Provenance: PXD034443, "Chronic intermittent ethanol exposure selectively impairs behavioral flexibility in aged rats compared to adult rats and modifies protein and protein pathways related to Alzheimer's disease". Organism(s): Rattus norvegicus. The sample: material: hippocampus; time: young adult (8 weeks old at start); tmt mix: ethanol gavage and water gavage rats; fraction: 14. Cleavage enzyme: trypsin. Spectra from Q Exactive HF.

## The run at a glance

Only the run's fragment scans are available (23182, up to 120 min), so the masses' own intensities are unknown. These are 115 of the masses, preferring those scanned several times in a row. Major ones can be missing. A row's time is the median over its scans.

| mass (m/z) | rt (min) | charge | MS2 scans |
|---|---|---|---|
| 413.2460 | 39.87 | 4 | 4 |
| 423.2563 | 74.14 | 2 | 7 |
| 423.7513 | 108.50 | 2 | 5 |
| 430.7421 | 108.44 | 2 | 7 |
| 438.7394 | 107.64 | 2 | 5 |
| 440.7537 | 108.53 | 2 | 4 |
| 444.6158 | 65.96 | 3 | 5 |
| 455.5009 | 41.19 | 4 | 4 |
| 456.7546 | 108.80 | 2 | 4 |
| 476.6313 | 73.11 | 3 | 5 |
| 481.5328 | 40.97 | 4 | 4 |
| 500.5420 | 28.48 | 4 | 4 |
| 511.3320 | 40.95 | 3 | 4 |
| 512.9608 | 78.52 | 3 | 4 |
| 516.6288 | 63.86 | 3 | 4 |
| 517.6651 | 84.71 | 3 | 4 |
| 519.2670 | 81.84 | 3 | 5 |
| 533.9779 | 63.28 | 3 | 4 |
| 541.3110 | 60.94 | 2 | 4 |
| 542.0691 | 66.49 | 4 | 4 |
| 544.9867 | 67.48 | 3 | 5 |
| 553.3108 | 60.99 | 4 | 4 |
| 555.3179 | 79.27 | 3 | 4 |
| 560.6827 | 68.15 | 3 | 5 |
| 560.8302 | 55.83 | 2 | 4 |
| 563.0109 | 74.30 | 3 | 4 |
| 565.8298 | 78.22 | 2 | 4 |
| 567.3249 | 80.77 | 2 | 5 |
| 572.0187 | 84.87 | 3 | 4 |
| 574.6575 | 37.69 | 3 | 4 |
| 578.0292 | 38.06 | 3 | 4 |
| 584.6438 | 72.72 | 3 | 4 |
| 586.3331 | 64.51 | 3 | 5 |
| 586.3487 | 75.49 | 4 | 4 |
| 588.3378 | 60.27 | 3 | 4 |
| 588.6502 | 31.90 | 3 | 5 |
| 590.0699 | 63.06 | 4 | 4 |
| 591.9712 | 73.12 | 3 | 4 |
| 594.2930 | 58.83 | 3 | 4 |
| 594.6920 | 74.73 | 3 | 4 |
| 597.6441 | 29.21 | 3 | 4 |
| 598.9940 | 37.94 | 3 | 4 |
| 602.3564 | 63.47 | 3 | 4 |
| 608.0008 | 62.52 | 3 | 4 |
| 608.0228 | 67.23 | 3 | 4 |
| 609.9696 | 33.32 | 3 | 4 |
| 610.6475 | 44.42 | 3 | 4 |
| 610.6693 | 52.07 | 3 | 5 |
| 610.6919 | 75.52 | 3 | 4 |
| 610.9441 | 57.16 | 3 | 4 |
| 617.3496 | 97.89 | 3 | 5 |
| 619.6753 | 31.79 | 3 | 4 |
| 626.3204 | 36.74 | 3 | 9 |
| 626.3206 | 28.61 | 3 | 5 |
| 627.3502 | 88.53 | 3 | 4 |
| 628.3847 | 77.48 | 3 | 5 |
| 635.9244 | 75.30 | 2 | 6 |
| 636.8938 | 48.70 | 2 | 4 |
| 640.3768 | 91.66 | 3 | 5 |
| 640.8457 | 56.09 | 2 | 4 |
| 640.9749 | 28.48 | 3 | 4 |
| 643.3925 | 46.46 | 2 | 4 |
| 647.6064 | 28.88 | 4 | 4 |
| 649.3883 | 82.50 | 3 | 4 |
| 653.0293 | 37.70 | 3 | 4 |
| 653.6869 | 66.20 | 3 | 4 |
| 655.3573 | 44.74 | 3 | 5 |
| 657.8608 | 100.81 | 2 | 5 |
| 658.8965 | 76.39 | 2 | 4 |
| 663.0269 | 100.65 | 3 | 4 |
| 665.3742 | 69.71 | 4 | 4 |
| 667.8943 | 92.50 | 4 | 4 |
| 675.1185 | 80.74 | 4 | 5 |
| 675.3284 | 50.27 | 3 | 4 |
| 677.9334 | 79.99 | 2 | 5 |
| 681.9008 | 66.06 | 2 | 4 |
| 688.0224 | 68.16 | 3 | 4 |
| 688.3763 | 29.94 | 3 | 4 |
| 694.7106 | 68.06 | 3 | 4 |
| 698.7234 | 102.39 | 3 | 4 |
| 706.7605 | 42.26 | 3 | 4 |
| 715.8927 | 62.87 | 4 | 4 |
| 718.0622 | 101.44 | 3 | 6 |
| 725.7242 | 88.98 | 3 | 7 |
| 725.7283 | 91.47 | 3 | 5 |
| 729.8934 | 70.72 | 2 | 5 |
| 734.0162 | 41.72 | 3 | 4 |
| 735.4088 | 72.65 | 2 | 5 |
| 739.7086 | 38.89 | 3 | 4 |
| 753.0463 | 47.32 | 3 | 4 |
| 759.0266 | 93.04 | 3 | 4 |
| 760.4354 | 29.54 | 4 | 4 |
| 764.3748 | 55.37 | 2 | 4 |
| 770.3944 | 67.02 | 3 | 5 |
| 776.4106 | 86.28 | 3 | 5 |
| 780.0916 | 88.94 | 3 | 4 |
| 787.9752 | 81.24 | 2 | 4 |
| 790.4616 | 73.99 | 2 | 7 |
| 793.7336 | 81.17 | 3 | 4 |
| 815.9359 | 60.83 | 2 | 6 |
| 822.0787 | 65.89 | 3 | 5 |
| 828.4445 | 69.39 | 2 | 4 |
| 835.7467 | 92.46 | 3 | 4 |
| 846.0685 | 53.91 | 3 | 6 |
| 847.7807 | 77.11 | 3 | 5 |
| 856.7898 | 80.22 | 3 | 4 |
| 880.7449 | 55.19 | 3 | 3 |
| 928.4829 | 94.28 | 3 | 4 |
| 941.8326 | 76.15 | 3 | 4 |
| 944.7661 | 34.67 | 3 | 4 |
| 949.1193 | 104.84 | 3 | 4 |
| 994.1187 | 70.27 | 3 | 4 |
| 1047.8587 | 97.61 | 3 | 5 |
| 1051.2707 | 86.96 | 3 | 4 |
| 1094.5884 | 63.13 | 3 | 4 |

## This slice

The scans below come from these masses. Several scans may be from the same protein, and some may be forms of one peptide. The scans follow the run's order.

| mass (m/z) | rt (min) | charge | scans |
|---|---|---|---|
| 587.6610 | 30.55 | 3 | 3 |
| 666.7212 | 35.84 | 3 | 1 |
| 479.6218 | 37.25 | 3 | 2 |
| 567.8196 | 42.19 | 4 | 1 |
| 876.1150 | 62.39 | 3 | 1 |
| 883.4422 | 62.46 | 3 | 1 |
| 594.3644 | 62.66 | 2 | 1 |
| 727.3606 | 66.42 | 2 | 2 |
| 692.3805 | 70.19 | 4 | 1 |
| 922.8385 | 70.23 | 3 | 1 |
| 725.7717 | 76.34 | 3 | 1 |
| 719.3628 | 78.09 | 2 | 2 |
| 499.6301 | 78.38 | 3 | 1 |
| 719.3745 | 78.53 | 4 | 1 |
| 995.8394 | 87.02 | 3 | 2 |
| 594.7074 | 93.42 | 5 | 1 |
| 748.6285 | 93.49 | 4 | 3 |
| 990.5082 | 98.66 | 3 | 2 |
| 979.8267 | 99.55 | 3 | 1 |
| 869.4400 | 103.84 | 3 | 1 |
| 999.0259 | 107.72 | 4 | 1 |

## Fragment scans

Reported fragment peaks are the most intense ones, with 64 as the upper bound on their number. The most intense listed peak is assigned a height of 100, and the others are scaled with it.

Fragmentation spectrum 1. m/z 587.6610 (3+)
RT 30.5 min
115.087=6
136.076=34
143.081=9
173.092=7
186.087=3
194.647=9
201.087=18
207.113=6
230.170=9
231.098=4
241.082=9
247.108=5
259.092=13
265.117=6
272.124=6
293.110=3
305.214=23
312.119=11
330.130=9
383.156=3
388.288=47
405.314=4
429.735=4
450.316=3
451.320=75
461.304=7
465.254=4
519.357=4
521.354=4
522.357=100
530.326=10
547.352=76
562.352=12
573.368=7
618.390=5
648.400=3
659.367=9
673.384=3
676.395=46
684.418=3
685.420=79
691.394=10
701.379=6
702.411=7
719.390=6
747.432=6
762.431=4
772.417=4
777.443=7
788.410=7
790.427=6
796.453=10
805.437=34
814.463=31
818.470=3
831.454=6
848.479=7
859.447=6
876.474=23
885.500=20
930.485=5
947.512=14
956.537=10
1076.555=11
Peak annotations:
mz,ion
451.320,y1
522.357,y2
685.420,y3
814.463,y4
885.500,y5
956.537,y6
547.352,b2
676.395,b3
805.437,b4
876.474,b5
947.512,b6
1076.555,b7
796.453,y4-H2O
530.326,b2-NH3
659.367,b3-NH3
788.410,b4-NH3
859.447,b5-NH3
429.735,b5-H2O(2+)
930.485,b6-NH3
465.254,b6-H2O(2+)
519.357,a2
648.400,a3
777.443,a4
848.479,a5
115.087,int AA-CO
143.081,int AA
173.092,int EA-CO
201.087,int EA
231.098,int EE-CO
241.082,int EE-H2O
259.092,int EE
272.124,int EAA
312.119,int EEA-H2O
330.130,int EEA
562.352,int K(tmtpro)E
673.384,int K(tmtpro)EE-H2O
691.394,int K(tmtpro)EE
762.431,int K(tmtpro)EEA
136.076,immonium Y
305.214,tag ion
First choice: NK(tmtpro)EEAAEYAK(tmtpro) [0.99]
Source protein: Small ribosomal subunit protein eS6 (Rps6, P62755)

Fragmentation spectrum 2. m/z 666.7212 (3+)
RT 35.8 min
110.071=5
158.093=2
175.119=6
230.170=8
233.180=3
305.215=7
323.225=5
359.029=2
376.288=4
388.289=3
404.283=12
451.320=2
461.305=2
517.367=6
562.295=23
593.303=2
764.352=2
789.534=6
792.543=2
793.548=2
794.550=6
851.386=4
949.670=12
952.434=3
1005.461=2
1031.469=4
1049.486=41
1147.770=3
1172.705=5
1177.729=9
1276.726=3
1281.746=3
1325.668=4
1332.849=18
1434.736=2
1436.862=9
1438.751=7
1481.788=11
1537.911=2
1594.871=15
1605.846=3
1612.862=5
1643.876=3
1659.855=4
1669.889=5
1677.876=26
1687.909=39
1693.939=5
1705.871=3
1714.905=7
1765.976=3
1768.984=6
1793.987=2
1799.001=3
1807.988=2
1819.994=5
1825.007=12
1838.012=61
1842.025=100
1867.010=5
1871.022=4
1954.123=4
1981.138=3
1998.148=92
Peak annotations:
mz,ion
175.119,y1
562.295,y5
764.352,y7
851.386,y8
952.434,y9
1049.486,y10
1481.788,y11
1594.871,y12
404.283,b1
517.367,b2
949.670,b3
1147.770,b5
1436.862,b8
1537.911,b9
158.093,y1-NH3
1031.469,y10-H2O
376.288,a1
1998.148,p
305.215,tag ion
First choice: (tmtpro)-VIK(tmtpro)PTSSDTTQGR [0.99]
Source protein: Testican-1 (Spock1, A0A8I6A6U2)

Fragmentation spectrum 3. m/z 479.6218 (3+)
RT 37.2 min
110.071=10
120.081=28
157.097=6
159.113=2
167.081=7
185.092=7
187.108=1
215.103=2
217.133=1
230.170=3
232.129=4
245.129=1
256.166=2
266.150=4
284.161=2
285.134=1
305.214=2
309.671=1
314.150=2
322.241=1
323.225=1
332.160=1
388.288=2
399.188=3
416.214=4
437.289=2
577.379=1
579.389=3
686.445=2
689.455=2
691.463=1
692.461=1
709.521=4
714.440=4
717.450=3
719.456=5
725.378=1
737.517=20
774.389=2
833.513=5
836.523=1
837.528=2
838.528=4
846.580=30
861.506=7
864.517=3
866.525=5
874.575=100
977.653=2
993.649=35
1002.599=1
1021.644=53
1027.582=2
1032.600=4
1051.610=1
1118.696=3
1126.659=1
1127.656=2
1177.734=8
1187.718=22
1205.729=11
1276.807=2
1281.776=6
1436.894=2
Peak annotations:
mz,ion
232.129,y2
416.214,y4
737.517,b1
874.575,b2
1021.644,b3
1118.696,b4
1205.729,b5
215.103,y2-NH3
399.188,y4-NH3
1187.718,b5-H2O
709.521,a1
846.580,a2
993.649,a3
1177.734,a5
157.097,int PS-CO
159.113,int SV-CO
167.081,int PS-H2O
185.092,int PS
187.108,int SV
217.133,int FP-CO
245.129,int FP
266.150,int PSV-H2O
284.161,int PSV
285.134,int HF
314.150,int FPS-H2O
332.160,int FPS
110.071,immonium H
120.081,immonium F
305.214,tag ion
First choice: (tmtpro)-K(tmtpro)HFPSVN [0.90]
Source protein: V-type proton ATPase catalytic subunit A (Atp6v1a, A0A1W2Q641)

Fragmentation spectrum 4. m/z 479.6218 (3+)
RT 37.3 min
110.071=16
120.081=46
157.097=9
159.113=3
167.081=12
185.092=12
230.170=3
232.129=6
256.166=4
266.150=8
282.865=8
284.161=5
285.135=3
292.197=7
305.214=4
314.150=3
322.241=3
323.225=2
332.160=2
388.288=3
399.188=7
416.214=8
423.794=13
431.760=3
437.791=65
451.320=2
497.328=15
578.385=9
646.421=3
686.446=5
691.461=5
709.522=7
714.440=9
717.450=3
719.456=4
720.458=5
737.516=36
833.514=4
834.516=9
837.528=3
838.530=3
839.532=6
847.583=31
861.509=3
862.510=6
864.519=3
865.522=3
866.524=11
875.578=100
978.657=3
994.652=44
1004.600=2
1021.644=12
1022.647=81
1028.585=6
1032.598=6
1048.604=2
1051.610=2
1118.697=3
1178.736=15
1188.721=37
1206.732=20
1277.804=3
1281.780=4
The same precursor as scan 3 and at about the same time. The peaks in common include scan 3's b1, b3, b4, y2 and y4.
Peak annotations:
mz,ion
232.129,y2
416.214,y4
737.516,b1
437.791,b2(2+)
1021.644,b3
1118.697,b4
399.188,y4-NH3
709.522,a1
266.150,int PSV-H2O
284.161,int PSV
314.150,int FPS-H2O
332.160,int FPS
110.071,immonium H
120.081,immonium F
305.214,tag ion
First choice: (tmtpro)-K(tmtpro)HFPSVN [0.95]
Source protein: V-type proton ATPase catalytic subunit A (Atp6v1a, A0A1W2Q641)

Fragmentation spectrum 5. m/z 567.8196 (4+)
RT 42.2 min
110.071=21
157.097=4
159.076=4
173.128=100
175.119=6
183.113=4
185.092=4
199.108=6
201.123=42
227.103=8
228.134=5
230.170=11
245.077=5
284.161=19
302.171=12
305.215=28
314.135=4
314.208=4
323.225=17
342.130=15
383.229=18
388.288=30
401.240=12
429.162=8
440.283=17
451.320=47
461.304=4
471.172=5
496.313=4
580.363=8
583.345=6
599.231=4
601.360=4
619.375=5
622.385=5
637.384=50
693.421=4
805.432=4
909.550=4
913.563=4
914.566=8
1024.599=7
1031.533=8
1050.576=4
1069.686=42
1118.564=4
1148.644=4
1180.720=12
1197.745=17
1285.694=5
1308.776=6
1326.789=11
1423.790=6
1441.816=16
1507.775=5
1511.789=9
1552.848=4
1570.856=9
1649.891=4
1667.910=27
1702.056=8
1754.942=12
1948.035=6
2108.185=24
Peak annotations:
mz,ion
451.320,y1
580.363,y2
637.384,y3
1069.686,y4
1197.745,y5
1326.789,y6
1441.816,y7
1570.856,y8
1667.910,y9
1754.942,y10
201.123,b2
302.171,b3
401.240,b4
601.360,b6
619.375,y3-H2O
1180.720,y5-NH3
1308.776,y6-H2O
1552.848,y8-H2O
1649.891,y9-H2O
183.113,b2-H2O
284.161,b3-H2O
383.229,b4-H2O
496.313,b5-H2O
583.345,b6-H2O
173.128,a2
157.097,int SP-CO
185.092,int SP
199.108,int PE-CO
227.103,int PE
245.077,int ED
314.135,int SPE
314.208,int TVI
342.130,int PED
429.162,int SPED
471.172,int PEDE
599.231,int PEDEQ
1031.533,int PEDEQK(tmtpro)
305.215,tag ion
First choice: TVTVISPEDEQK(tmtpro)GEK(tmtpro) [0.99]
Source protein: SBF1/SBF2 domain-containing protein (6430548M08Rikl, A6IZL7)

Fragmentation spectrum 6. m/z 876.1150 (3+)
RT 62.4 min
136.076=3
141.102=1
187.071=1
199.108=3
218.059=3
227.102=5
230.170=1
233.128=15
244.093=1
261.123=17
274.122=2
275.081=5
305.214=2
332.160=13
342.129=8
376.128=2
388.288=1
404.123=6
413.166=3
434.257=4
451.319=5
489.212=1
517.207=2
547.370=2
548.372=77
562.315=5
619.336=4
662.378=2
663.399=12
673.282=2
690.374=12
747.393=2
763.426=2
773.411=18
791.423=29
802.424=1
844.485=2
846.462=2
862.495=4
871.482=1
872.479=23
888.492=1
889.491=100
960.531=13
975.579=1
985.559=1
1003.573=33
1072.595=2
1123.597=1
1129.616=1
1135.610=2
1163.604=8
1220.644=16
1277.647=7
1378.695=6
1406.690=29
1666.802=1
Peak annotations:
mz,ion
451.319,y1
548.372,y2
663.399,y3
889.491,y5
960.531,y6
1123.597,y7
434.257,b1
562.315,b2
619.336,b3
690.374,b4
791.423,b5
1003.573,b7
1163.604,b8
1277.647,b10
1406.690,b11
1666.802,b13
871.482,y5-H2O
773.411,b5-H2O
872.479,b6-H2O
985.559,b7-H2O
662.378,a4
763.426,a5
975.579,a7
1135.610,a8
1378.695,a11
187.071,int GE
199.108,int EP-CO
218.059,int C(cam)G
227.102,int EP
233.128,int PY-CO
244.093,int GGE
261.123,int PY
274.122,int LC(cam)
275.081,int C(cam)GG
332.160,int PYA
342.129,int PED
404.123,int C(cam)GGE
413.166,int APED
673.282,int PYAPED
136.076,immonium Y
305.214,tag ion
First choice: (tmtpro)-EQGATVLC(cam)GGEPYAPEDPK(tmtpro) [0.99]
Source protein: 4-trimethylaminobutyraldehyde dehydrogenase (Aldh9a1, Q9JLJ3)

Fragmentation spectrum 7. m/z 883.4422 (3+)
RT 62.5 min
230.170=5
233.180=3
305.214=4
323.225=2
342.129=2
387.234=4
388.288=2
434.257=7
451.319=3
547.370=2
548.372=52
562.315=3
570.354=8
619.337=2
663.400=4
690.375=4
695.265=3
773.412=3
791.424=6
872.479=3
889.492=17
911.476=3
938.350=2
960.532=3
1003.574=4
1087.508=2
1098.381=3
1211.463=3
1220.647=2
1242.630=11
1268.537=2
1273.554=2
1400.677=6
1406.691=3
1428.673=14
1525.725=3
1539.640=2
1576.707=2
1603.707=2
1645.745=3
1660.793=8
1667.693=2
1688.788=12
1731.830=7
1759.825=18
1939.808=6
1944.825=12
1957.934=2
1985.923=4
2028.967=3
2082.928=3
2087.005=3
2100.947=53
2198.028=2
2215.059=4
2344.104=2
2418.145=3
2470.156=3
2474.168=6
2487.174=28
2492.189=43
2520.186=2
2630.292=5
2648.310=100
Peak annotations: none
First choice: no reliable match

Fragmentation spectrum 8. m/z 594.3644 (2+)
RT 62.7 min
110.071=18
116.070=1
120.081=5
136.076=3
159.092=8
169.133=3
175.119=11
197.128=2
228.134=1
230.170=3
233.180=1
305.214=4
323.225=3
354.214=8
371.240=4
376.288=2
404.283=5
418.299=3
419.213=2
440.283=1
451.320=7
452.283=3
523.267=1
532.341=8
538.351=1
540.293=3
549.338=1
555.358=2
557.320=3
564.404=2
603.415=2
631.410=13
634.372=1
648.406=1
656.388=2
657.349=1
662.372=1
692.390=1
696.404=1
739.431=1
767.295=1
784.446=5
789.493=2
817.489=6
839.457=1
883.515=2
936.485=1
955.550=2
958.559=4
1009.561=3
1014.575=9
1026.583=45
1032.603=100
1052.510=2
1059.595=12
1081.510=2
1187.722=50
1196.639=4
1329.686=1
Peak annotations:
mz,ion
175.119,y1
371.240,y3
557.320,y4
656.388,y5
784.446,y6
404.283,b1
532.341,b2
631.410,b3
817.489,b4
354.214,y3-NH3
540.293,y4-NH3
376.288,a1
603.415,a3
789.493,a4
1187.722,p
159.092,immonium W
305.214,tag ion
First choice: (tmtpro)-VQVWPVR [0.98]
Source protein: V-type proton ATPase catalytic subunit A (Atp6v1a, A0A1W2Q641)

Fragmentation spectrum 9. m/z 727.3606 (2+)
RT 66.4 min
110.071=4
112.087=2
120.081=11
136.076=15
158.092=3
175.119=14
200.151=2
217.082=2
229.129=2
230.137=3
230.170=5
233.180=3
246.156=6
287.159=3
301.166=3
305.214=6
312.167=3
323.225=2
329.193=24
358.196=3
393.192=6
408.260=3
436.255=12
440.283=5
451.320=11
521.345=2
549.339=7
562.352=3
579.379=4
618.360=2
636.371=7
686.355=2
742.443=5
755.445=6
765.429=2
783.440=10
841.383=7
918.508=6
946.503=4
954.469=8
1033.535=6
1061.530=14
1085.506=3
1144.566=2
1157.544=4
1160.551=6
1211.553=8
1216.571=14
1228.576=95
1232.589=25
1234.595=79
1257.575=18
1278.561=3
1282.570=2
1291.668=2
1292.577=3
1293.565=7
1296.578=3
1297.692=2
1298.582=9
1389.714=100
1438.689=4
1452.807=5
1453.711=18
Peak annotations:
mz,ion
175.119,y1
246.156,y2
393.192,y3
436.255,b1
549.339,b2
636.371,b3
783.440,b4
946.503,b5
1061.530,b6
158.092,y1-NH3
229.129,y2-NH3
329.193,y3-CH4SO
841.383,y7-CH4SO
954.469,y8-CH4SO
618.360,b3-H2O
765.429,b4-H2O
1144.566,b7-CH4SO
408.260,a1
521.345,a2
755.445,a4
918.508,a5
1033.535,a6
1453.711,p
112.087,immonium R-NH3
120.081,immonium F
136.076,immonium Y
305.214,tag ion
First choice: (tmtpro)-MISFYDM(ox)AR [0.99]
Source protein: V-type proton ATPase catalytic subunit A (Atp6v1a, A0A1W2Q641)

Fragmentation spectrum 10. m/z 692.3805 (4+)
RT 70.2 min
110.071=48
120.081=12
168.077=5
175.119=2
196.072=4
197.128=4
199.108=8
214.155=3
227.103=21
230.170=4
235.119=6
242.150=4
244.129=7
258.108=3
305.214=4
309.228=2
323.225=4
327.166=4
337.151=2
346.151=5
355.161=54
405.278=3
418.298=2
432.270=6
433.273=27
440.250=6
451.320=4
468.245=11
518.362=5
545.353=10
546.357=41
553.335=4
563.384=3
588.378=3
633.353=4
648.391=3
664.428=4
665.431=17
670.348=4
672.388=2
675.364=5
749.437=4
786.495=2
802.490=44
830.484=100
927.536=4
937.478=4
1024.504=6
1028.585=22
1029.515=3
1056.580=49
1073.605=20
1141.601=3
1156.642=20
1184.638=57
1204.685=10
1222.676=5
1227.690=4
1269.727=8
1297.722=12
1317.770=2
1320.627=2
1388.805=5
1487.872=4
Peak annotations:
mz,ion
175.119,y1
1204.685,y7
1317.770,y8
1388.805,y9
1487.872,y10
418.298,b1
648.391,b3
937.478,b6
305.214,tag ion
First choice: (tmtpro)-LTESSDEAAAVALPEEELK(tmtpro)R [0.90]
Source protein: Rab3 GTPase-activating protein catalytic subunit (Rab3gap1, F1LP59)

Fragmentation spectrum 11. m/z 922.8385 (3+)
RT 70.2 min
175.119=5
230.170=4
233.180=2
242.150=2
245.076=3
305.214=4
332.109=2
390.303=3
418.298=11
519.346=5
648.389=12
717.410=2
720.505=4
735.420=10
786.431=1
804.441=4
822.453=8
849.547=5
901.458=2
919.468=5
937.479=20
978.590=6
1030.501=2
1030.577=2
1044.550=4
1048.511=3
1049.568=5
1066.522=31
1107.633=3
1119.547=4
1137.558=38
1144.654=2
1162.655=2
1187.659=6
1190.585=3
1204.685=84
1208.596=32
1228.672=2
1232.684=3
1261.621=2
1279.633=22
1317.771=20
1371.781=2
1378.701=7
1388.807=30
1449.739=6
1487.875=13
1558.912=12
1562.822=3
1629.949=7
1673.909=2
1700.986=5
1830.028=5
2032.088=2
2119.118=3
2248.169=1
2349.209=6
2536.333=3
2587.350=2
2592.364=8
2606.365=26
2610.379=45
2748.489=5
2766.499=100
Same neutral mass as scan 10, in a different charge state and at about the same time. The peaks in common include that scan's b1, b3, b6, y1, y7, y8, y9 and y10.
Peak annotations:
mz,ion
175.119,y1
720.505,y3
849.547,y4
978.590,y5
1107.633,y6
1204.685,y7
1317.771,y8
1388.807,y9
1487.875,y10
1558.912,y11
1629.949,y12
1700.986,y13
1830.028,y14
2032.088,y16
2119.118,y17
2248.169,y18
2349.209,y19
418.298,b1
519.346,b2
648.389,b3
735.420,b4
822.453,b5
937.479,b6
1066.522,b7
1137.558,b8
1208.596,b9
1279.633,b10
1378.701,b11
1449.739,b12
1562.822,b13
1187.659,y7-NH3
1371.781,y9-NH3
717.410,b4-H2O
804.441,b5-H2O
919.468,b6-H2O
1048.511,b7-H2O
1119.547,b8-H2O
1190.585,b9-H2O
1261.621,b10-H2O
390.303,a1
2766.499,p
242.150,int AAV
245.076,int DE
332.109,int SDE
1030.577,int PEEELK(tmtpro)
305.214,tag ion
First choice: (tmtpro)-LTESSDEAAAVALPEEELK(tmtpro)R [0.99]
Source protein: Rab3 GTPase-activating protein catalytic subunit (Rab3gap1, F1LP59)

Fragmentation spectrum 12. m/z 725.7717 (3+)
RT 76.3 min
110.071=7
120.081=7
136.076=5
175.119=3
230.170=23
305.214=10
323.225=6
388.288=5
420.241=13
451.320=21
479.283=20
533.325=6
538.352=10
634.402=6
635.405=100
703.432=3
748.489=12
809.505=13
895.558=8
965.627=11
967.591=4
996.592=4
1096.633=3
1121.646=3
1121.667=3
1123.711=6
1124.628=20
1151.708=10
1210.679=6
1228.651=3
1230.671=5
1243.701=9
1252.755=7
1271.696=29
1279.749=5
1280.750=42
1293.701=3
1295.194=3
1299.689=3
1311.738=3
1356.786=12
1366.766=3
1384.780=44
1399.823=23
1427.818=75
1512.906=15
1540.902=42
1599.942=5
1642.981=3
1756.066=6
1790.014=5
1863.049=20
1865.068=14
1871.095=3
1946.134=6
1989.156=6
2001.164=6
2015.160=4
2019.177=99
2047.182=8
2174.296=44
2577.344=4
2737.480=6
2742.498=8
Peak annotations:
mz,ion
451.320,y1
538.352,y2
635.405,y3
748.489,y4
895.558,y5
1210.679,y7
1642.981,y8
1756.066,y9
420.241,b1
533.325,b2
965.627,b3
1151.708,b4
1280.750,b5
1427.818,b6
1540.902,b7
1123.711,a4
1252.755,a5
1399.823,a6
1512.906,a7
120.081,immonium F
305.214,tag ion
First choice: (tmtpro)-DIK(tmtpro)WEFIPSK(tmtpro) [0.99]
Source protein: V-type proton ATPase catalytic subunit A (Atp6v1a, A0A1W2Q641)

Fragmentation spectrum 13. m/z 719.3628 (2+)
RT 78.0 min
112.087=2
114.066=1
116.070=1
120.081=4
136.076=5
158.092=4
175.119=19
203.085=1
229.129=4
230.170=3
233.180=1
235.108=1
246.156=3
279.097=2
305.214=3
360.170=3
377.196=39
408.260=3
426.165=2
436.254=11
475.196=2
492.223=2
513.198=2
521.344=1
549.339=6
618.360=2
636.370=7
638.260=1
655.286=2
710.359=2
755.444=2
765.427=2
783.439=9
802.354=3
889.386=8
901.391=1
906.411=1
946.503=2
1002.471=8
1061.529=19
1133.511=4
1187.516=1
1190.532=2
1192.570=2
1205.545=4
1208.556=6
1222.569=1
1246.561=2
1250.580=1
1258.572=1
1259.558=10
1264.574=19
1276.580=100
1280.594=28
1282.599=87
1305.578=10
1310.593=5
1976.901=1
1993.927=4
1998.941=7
Against scan 9, this peptide measures about 16.00 Da lighter. The peaks in common include scan 9's b1, b2, b3, b4, b5, b6, y1 and y2. Moved by the same mass: scan 9's y3 to 377.196.
Peak annotations:
mz,ion
175.119,y1
246.156,y2
377.196,y3
492.223,y4
655.286,y5
802.354,y6
889.386,y7
1002.471,y8
436.254,b1
549.339,b2
636.370,b3
783.439,b4
946.503,b5
1061.529,b6
1192.570,b7
158.092,y1-NH3
229.129,y2-NH3
360.170,y3-NH3
475.196,y4-NH3
638.260,y5-NH3
618.360,b3-H2O
765.427,b4-H2O
408.260,a1
521.344,a2
755.444,a4
710.359,p-H2O(2+)
426.165,int FYD
513.198,int SFYD
112.087,immonium R-NH3
120.081,immonium F
136.076,immonium Y
305.214,tag ion
First choice: (tmtpro)-MISFYDMAR [0.99]
Source protein: V-type proton ATPase catalytic subunit A (Atp6v1a, A0A1W2Q641)

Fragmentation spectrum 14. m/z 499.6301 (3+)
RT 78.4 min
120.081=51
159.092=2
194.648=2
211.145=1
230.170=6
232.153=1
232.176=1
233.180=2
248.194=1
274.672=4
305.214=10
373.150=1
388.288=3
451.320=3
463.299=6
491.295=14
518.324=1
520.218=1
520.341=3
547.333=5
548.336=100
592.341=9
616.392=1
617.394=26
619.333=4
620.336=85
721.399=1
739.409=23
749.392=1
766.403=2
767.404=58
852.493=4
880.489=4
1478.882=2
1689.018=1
Peak annotations:
mz,ion
451.320,y1
520.341,y2
617.394,y3
491.295,b1
620.336,b2
767.404,b3
880.489,b4
749.392,b3-H2O
463.299,a1
592.341,a2
739.409,a3
852.493,a4
211.145,int IP
120.081,immonium F
159.092,immonium W
305.214,tag ion
First choice: (tmtpro)-WEFIPS(-h2o)K(tmtpro) [0.90]
Source protein: V-type proton ATPase catalytic subunit A (Atp6v1a, A0A1W2Q641)

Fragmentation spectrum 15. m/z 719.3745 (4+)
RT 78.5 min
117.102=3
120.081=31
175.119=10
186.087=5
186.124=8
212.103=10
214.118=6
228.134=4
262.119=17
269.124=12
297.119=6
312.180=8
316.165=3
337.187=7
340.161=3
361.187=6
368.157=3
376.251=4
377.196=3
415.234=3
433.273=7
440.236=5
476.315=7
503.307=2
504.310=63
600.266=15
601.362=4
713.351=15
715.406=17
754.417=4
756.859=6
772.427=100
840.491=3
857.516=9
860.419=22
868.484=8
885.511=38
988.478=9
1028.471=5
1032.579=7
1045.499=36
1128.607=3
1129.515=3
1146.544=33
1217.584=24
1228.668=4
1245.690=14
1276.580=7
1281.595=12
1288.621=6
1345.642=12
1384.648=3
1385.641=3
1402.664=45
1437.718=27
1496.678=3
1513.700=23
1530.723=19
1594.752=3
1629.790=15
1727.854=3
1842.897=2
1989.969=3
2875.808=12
Peak annotations:
mz,ion
175.119,y1
312.180,y2
440.236,y3
600.266,y4
713.351,y5
860.419,y6
988.478,y7
1045.499,y8
1146.544,y9
1217.584,y10
1288.621,y11
1345.642,y12
1402.664,y13
1530.723,y14
1629.790,y15
1842.897,y17
1989.969,y18
376.251,b1
433.273,b2
504.310,b3
601.362,b4
715.406,b5
772.427,b6
885.511,b7
1032.579,b8
1245.690,b10
1028.471,y8-NH3
1129.515,y9-NH3
1384.648,y13-H2O
1385.641,y13-NH3
1513.700,y14-NH3
756.859,y14-H2O(2+)
754.417,b6-H2O
868.484,b7-NH3
1128.607,b9-H2O
1228.668,b10-NH3
476.315,a3
857.516,a7
186.087,int QG
186.124,int NV-CO
212.103,int PN
214.118,int NV
228.134,int VQ
262.119,int FN
269.124,int PNG
340.161,int GAPN
361.187,int FNV
120.081,immonium F
First choice: (tmtpro)-AGAPNGLFNVVQGGAATGQFLC(cam)QHR [0.99]
Source protein: 4-trimethylaminobutyraldehyde dehydrogenase (Aldh9a1, Q9JLJ3)

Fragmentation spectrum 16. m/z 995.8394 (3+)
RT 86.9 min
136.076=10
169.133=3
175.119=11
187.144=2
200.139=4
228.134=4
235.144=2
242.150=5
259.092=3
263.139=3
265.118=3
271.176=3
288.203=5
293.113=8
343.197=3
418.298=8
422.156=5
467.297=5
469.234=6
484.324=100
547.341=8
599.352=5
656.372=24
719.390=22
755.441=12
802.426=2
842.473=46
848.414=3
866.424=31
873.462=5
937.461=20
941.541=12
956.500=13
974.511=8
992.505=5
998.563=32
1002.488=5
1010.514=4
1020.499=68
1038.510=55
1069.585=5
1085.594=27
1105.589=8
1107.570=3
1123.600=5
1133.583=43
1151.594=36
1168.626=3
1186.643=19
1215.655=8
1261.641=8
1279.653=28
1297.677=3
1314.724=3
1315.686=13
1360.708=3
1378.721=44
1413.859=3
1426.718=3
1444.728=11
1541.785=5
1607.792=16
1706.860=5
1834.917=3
Peak annotations:
mz,ion
175.119,y1
288.203,y2
484.324,y4
599.352,y5
656.372,y6
755.441,y7
842.473,y8
941.541,y9
998.563,y10
1085.594,y11
1186.643,y12
1315.686,y13
1444.728,y14
1607.792,y15
1706.860,y16
1834.917,y17
974.511,y18(2+)
418.298,b1
547.341,b2
719.390,b4
866.424,b5
937.461,b6
1038.510,b7
1151.594,b8
1279.653,b9
1378.721,b10
1541.785,b11
271.176,y2-NH3
467.297,y4-NH3
1168.626,y12-H2O
1297.677,y13-H2O
1426.718,y14-H2O
802.426,b5-CH4SO
848.414,b5-H2O
873.462,b6-CH4SO
1020.499,b7-H2O
1133.583,b8-H2O
1215.655,b9-CH4SO
1261.641,b9-H2O
1314.724,b10-CH4SO
1360.708,b10-H2O
1010.514,a7
1123.600,a8
200.139,int QV-CO
228.134,int QV
235.144,int VY-CO
242.150,int IQ
259.092,int EE
263.139,int VY
265.118,int YE-CO
293.113,int YE
343.197,int TIQ
422.156,int YEE
136.076,immonium Y
First choice: (tmtpro)-LEGDM(ox)ATIQVYEETSGVSVGDPVLR [0.99]
Source protein: V-type proton ATPase catalytic subunit A (Atp6v1a, A0A1W2Q641)

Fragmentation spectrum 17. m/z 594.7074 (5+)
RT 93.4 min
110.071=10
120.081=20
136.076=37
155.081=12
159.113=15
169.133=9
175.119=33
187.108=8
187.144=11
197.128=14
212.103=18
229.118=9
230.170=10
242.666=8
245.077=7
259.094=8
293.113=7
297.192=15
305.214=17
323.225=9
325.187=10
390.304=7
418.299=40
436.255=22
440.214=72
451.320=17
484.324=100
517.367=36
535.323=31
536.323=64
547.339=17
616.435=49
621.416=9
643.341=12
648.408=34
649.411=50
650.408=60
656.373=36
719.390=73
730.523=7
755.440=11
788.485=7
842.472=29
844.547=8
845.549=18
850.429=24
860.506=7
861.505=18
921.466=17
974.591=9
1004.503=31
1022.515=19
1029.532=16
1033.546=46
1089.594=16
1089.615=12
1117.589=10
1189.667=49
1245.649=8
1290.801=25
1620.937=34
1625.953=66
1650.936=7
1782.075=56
Relative to scan 16, the neutral mass is about 16.00 Da lighter. The peaks in common include scan 16's b1, b2, b4, y1, y4, y6, y7 and y8. Shifted by that mass: scan 16's b5 to 850.429, b6 to 921.466, b7 to 1022.515.
Peak annotations:
mz,ion
175.119,y1
484.324,y4
242.666,y4(2+)
656.373,y6
755.440,y7
842.472,y8
418.299,b1
547.339,b2
719.390,b4
850.429,b5
921.466,b6
1022.515,b7
1004.503,b7-H2O
1117.589,b8-H2O
1245.649,b9-H2O
390.304,a1
136.076,immonium Y
305.214,tag ion
First choice: (tmtpro)-LEGDMATIQVYEETSGVSVGDPVLR [0.90]
Source protein: V-type proton ATPase catalytic subunit A (Atp6v1a, A0A1W2Q641)

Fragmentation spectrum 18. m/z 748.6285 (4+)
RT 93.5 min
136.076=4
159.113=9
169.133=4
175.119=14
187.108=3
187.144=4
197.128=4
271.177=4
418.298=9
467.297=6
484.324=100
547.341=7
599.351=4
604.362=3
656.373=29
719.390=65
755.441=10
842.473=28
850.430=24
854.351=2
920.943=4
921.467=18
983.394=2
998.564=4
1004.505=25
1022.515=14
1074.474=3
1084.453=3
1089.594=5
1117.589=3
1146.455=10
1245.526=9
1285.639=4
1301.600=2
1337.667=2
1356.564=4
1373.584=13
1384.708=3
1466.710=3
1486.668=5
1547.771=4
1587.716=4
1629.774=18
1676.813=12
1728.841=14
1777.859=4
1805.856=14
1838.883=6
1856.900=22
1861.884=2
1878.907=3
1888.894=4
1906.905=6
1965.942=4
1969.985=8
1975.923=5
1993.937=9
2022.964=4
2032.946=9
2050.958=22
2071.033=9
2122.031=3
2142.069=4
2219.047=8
Relative to scan 17, this peptide measures about 21.98 Da heavier. Recurring here: scan 17's b5, b6, b7, y1, y4, y6, y7 and y8.
Peak annotations:
mz,ion
175.119,y1
484.324,y4
599.351,y5
656.373,y6
755.441,y7
842.473,y8
998.564,y10
1337.667,y13
1466.710,y14
1629.774,y15
1728.841,y16
1856.900,y17
1969.985,y18
2071.033,y19
2142.069,y20
418.298,b1
547.341,b2
604.362,b3
719.390,b4
850.430,b5
921.467,b6
1022.515,b7
1805.856,b13
1906.905,b14
1993.937,b15
2050.958,b16
271.177,y2-NH3
467.297,y4-NH3
1838.883,y17-H2O
1004.505,b7-H2O
1117.589,b8-H2O
1888.894,b14-H2O
1975.923,b15-H2O
2032.946,b16-H2O
2219.047,b18-H2O
1777.859,a13
1878.907,a14
1965.942,a15
2022.964,a16
159.113,int VS-CO
169.133,int PV-CO
187.108,int VS
197.128,int PV
136.076,immonium Y
First choice: (tmtpro)-LEGDMATIQVYEETSGVSVGDPVLR, carrying a sodium ion in place of a proton (+21.982 Da) at an undetermined site [0.90]
Source protein: V-type proton ATPase catalytic subunit A (Atp6v1a, A0A1W2Q641)

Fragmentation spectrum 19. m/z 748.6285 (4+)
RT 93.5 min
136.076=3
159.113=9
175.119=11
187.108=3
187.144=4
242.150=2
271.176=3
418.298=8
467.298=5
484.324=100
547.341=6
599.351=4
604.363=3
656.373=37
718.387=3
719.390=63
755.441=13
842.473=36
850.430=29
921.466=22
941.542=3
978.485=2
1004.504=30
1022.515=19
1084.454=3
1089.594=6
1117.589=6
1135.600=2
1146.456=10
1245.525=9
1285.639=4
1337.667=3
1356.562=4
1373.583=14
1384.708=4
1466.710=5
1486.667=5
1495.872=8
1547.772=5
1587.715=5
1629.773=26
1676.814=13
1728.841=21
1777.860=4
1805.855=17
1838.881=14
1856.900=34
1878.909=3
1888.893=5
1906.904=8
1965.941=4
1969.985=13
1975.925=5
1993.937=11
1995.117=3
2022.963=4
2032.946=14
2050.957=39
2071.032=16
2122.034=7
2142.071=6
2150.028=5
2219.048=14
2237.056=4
Same precursor as scan 18 and at about the same time. Shared peaks include that scan's y13, y14, y15, y16, y17, y18, y19 and y20.
Peak annotations:
mz,ion
175.119,y1
484.324,y4
599.351,y5
656.373,y6
755.441,y7
842.473,y8
941.542,y9
1337.667,y13
1466.710,y14
1629.773,y15
1728.841,y16
1856.900,y17
1969.985,y18
2071.032,y19
2142.071,y20
418.298,b1
547.341,b2
604.363,b3
719.390,b4
850.430,b5
921.466,b6
1022.515,b7
1135.600,b8
1805.855,b13
1906.904,b14
1993.937,b15
2050.957,b16
2150.028,b17
2237.056,b18
271.176,y2-NH3
467.298,y4-NH3
1838.881,y17-H2O
1004.504,b7-H2O
1117.589,b8-H2O
1888.893,b14-H2O
1975.925,b15-H2O
2032.946,b16-H2O
2219.048,b18-H2O
1777.860,a13
1878.909,a14
1965.941,a15
2022.963,a16
2122.034,a17
159.113,int VS-CO
187.108,int VS
242.150,int IQ
136.076,immonium Y
First choice: (tmtpro)-LEGDMATIQVYEETSGVSVGDPVLR plus a sodium ion in place of a proton (+21.982 Da), site not determined [0.90]
Source protein: V-type proton ATPase catalytic subunit A (Atp6v1a, A0A1W2Q641)

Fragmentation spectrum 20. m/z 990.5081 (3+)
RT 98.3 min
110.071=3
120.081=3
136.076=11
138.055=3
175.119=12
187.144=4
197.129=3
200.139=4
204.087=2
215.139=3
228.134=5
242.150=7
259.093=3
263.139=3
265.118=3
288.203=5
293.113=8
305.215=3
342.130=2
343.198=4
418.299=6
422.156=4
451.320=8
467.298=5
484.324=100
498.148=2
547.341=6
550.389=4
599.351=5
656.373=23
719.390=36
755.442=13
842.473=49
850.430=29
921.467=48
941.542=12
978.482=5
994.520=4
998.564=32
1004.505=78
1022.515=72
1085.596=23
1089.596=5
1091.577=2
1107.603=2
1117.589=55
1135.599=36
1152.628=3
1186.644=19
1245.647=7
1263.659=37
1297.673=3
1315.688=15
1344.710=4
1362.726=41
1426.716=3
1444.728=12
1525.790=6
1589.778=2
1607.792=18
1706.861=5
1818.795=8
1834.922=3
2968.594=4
The same neutral mass as scan 17, in a different charge state, but 5 min later. Shared peaks include scan 17's b5, b6, b7, y1, y4, y6, y7 and y8.
Peak annotations:
mz,ion
175.119,y1
288.203,y2
484.324,y4
599.351,y5
656.373,y6
755.442,y7
842.473,y8
941.542,y9
998.564,y10
1085.596,y11
1186.644,y12
1315.688,y13
1444.728,y14
1607.792,y15
1706.861,y16
1834.922,y17
418.299,b1
547.341,b2
719.390,b4
850.430,b5
921.467,b6
1022.515,b7
1135.599,b8
1263.659,b9
1362.726,b10
1525.790,b11
467.298,y4-NH3
1297.673,y13-H2O
1426.716,y14-H2O
1589.778,y15-H2O
1004.505,b7-H2O
1117.589,b8-H2O
1245.647,b9-H2O
1344.710,b10-H2O
994.520,a7
1107.603,a8
187.144,int TI-CO
197.129,int PV
200.139,int QV-CO
215.139,int TI
228.134,int QV
242.150,int IQ
259.093,int EE
263.139,int VY
265.118,int YE-CO
293.113,int YE
343.198,int TIQ
422.156,int YEE
136.076,immonium Y
305.215,tag ion
First choice: (tmtpro)-LEGDMATIQVYEETSGVSVGDPVLR [0.99]
Source protein: V-type proton ATPase catalytic subunit A (Atp6v1a, A0A1W2Q641)

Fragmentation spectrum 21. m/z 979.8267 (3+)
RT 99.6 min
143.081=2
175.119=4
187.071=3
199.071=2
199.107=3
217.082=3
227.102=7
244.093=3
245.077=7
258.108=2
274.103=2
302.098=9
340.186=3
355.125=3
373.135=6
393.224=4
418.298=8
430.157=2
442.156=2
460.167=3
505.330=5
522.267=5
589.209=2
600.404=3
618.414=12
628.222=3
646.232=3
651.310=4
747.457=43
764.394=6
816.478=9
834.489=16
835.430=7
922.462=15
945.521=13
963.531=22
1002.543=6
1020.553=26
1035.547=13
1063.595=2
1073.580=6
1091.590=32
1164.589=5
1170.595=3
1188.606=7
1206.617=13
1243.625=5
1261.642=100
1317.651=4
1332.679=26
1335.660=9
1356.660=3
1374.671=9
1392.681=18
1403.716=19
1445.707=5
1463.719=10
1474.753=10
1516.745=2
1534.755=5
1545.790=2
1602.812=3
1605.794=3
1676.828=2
Peak annotations:
mz,ion
175.119,y1
393.224,y3
522.267,y4
651.310,y5
764.394,y6
835.430,y7
922.462,y8
1035.547,y9
1164.589,y10
1261.642,y11
1332.679,y12
1403.716,y13
1474.753,y14
1545.790,y15
1602.812,y16
418.298,b1
505.330,b2
618.414,b3
747.457,b4
834.489,b5
963.531,b6
1020.553,b7
1091.590,b8
1206.617,b9
1335.660,b10
1392.681,b11
1463.719,b12
1534.755,b13
1605.794,b14
1676.828,b15
1243.625,y11-H2O
600.404,b3-H2O
816.478,b5-H2O
945.521,b6-H2O
1002.543,b7-H2O
1073.580,b8-H2O
1188.606,b9-H2O
1317.651,b10-H2O
1374.671,b11-H2O
1445.707,b12-H2O
1516.745,b13-H2O
1063.595,a8
143.081,int AA
187.071,int EG
199.071,int ES-H2O
199.107,int PE-CO
217.082,int ES
227.102,int PE
244.093,int GAN(deam)
245.077,int N(deam)E
258.108,int EGA
274.103,int SEG
302.098,int N(deam)EG
340.186,int PEL
373.135,int EGAN(deam)
First choice: (tmtpro)-LSLESEGAN(deam)EGAAAAPELSALEEAFR [0.99]
Source protein: Tubulin polymerization-promoting protein (Tppp, D3ZQL7)

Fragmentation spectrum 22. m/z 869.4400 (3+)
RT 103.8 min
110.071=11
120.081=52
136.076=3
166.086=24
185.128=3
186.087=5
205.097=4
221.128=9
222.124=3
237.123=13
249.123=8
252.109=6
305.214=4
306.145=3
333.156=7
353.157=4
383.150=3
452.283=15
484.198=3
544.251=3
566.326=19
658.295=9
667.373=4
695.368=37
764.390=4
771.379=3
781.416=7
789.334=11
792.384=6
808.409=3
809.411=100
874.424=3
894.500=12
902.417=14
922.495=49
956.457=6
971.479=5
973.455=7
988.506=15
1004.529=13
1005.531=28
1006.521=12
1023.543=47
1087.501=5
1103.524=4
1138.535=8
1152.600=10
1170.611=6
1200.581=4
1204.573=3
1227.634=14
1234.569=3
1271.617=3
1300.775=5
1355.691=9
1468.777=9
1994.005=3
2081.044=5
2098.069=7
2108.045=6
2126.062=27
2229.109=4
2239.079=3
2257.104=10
Peak annotations:
mz,ion
166.086,y1
237.123,y2
1138.535,y10
792.384,y14(2+)
452.283,b1
566.326,b2
695.368,b3
809.411,b4
922.495,b5
1023.543,b6
1170.611,b7
1227.634,b8
1355.691,b9
1468.777,b10
1006.521,b15(2+)
2126.062,b16
2257.104,b17
1005.531,b6-H2O
1152.600,b7-H2O
1994.005,b15-H2O
2108.045,b16-H2O
2239.079,b17-H2O
667.373,a3
781.416,a4
894.500,a5
2098.069,a16
2229.109,a17
185.128,int LA
186.087,int GQ
205.097,int FG
221.128,int TF-CO
249.123,int TF
252.109,int HN
306.145,int TFG
333.156,int FGQ
353.157,int THN
383.150,int HNM
484.198,int THNM
110.071,immonium H
120.081,immonium F
305.214,tag ion
First choice: (tmtpro)-FNENITFGQLGTFTHNMLAF [0.99]
Source protein: SBF1/SBF2 domain-containing protein (6430548M08Rikl, A6IZL7)

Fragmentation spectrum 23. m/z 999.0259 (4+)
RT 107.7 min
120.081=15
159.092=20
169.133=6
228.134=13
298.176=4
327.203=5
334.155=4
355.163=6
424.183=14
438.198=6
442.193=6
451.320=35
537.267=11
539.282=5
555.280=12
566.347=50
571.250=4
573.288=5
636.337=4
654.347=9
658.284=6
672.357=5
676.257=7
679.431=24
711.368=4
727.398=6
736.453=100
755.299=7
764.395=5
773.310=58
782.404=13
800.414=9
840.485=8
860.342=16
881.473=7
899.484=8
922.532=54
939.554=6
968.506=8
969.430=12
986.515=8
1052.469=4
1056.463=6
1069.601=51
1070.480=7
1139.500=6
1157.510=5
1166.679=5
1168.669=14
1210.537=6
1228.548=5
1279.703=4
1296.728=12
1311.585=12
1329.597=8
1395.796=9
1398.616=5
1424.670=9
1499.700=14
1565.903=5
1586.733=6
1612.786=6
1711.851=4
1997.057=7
Peak annotations:
mz,ion
451.320,y1
566.347,y2
679.431,y3
736.453,y4
922.532,y5
1069.601,y6
1168.669,y7
1296.728,y8
1395.796,y9
1565.903,y11
573.288,b6
672.357,b7
800.414,b9
899.484,b10
986.515,b11
1279.703,y8-NH3
355.163,b4-H2O
442.193,b5-H2O
555.280,b6-H2O
654.347,b7-H2O
711.368,b8-H2O
782.404,b9-H2O
881.473,b10-H2O
968.506,b11-H2O
1997.057,p(2+)
228.134,int VQ
298.176,int PVT
327.203,int VQV
334.155,int FW
424.183,int PPGGD
571.250,int PPGGDF
120.081,immonium F
159.092,immonium W
First choice: EGSVSIVGAVSPPGGDFSDPVTSATLGIVQVFWGLDK(tmtpro) [0.90]
Source protein: V-type proton ATPase catalytic subunit A (Atp6v1a, A0A1W2Q641)

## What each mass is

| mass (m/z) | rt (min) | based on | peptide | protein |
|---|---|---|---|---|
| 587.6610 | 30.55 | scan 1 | NK(tmtpro)EEAAEYAK(tmtpro) | Rps6 |
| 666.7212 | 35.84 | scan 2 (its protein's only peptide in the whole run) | (tmtpro)-VIK(tmtpro)PTSSDTTQGR | Spock1 (rests on one peptide) |
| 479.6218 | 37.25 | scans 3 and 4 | (tmtpro)-K(tmtpro)HFPSVN | Atp6v1a |
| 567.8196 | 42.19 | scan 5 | TVTVISPEDEQK(tmtpro)GEK(tmtpro) | SBF1/SBF2 domain-containing protein (A6IZL7) |
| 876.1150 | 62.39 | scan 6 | (tmtpro)-EQGATVLC(cam)GGEPYAPEDPK(tmtpro) | Aldh9a1 |
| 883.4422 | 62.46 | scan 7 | unlabelled | - |
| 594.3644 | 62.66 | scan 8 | (tmtpro)-VQVWPVR | Atp6v1a |
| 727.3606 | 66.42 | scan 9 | (tmtpro)-MISFYDM(ox)AR | Atp6v1a |
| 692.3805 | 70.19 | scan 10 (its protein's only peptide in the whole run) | (tmtpro)-LTESSDEAAAVALPEEELK(tmtpro)R | Rab3gap1 (rests on one peptide) |
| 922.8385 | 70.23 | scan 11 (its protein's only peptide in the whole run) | (tmtpro)-LTESSDEAAAVALPEEELK(tmtpro)R | Rab3gap1 (rests on one peptide) |
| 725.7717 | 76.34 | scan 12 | (tmtpro)-DIK(tmtpro)WEFIPSK(tmtpro) | Atp6v1a |
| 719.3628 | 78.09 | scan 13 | (tmtpro)-MISFYDMAR | Atp6v1a |
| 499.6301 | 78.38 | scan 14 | (tmtpro)-WEFIPS(-h2o)K(tmtpro) | Atp6v1a |
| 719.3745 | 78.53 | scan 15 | (tmtpro)-AGAPNGLFNVVQGGAATGQFLC(cam)QHR | Aldh9a1 |
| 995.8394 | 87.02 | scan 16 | (tmtpro)-LEGDM(ox)ATIQVYEETSGVSVGDPVLR | Atp6v1a |
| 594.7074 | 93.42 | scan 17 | (tmtpro)-LEGDMATIQVYEETSGVSVGDPVLR | Atp6v1a |
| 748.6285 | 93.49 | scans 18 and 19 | (tmtpro)-LEGDMATIQVYEETSGVSVGDPVLR plus a sodium ion in place of a proton (+21.982 Da), site not determined | Atp6v1a |
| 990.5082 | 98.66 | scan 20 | (tmtpro)-LEGDMATIQVYEETSGVSVGDPVLR | Atp6v1a |
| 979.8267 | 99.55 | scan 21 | (tmtpro)-LSLESEGAN(deam)EGAAAAPELSALEEAFR | Tppp |
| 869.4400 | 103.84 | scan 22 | (tmtpro)-FNENITFGQLGTFTHNMLAF | SBF1/SBF2 domain-containing protein (A6IZL7) |
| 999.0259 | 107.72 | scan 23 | EGSVSIVGAVSPPGGDFSDPVTSATLGIVQVFWGLDK(tmtpro) | Atp6v1a |

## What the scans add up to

- Scans 3, 4, 8, 9, 12, 13, 14, 16, 17, 18, 19, 20 and 23: 7 peptides of V-type proton ATPase catalytic subunit A (Atp6v1a, A0A1W2Q641). These scans cover residues 103-127, 176-185, 252-258, 447-483, 489-495 and 590-598 of its 663 residues.
- Scans 5 and 22: 2 peptides of SBF1/SBF2 domain-containing protein (6430548M08Rikl, A6IZL7). These scans cover residues 270-284 and 350-369 of its 407 residues.
- Scans 6 and 15: 2 peptides of 4-trimethylaminobutyraldehyde dehydrogenase (Aldh9a1, Q9JLJ3). These scans cover residues 199-223 and 348-366 of its 494 residues.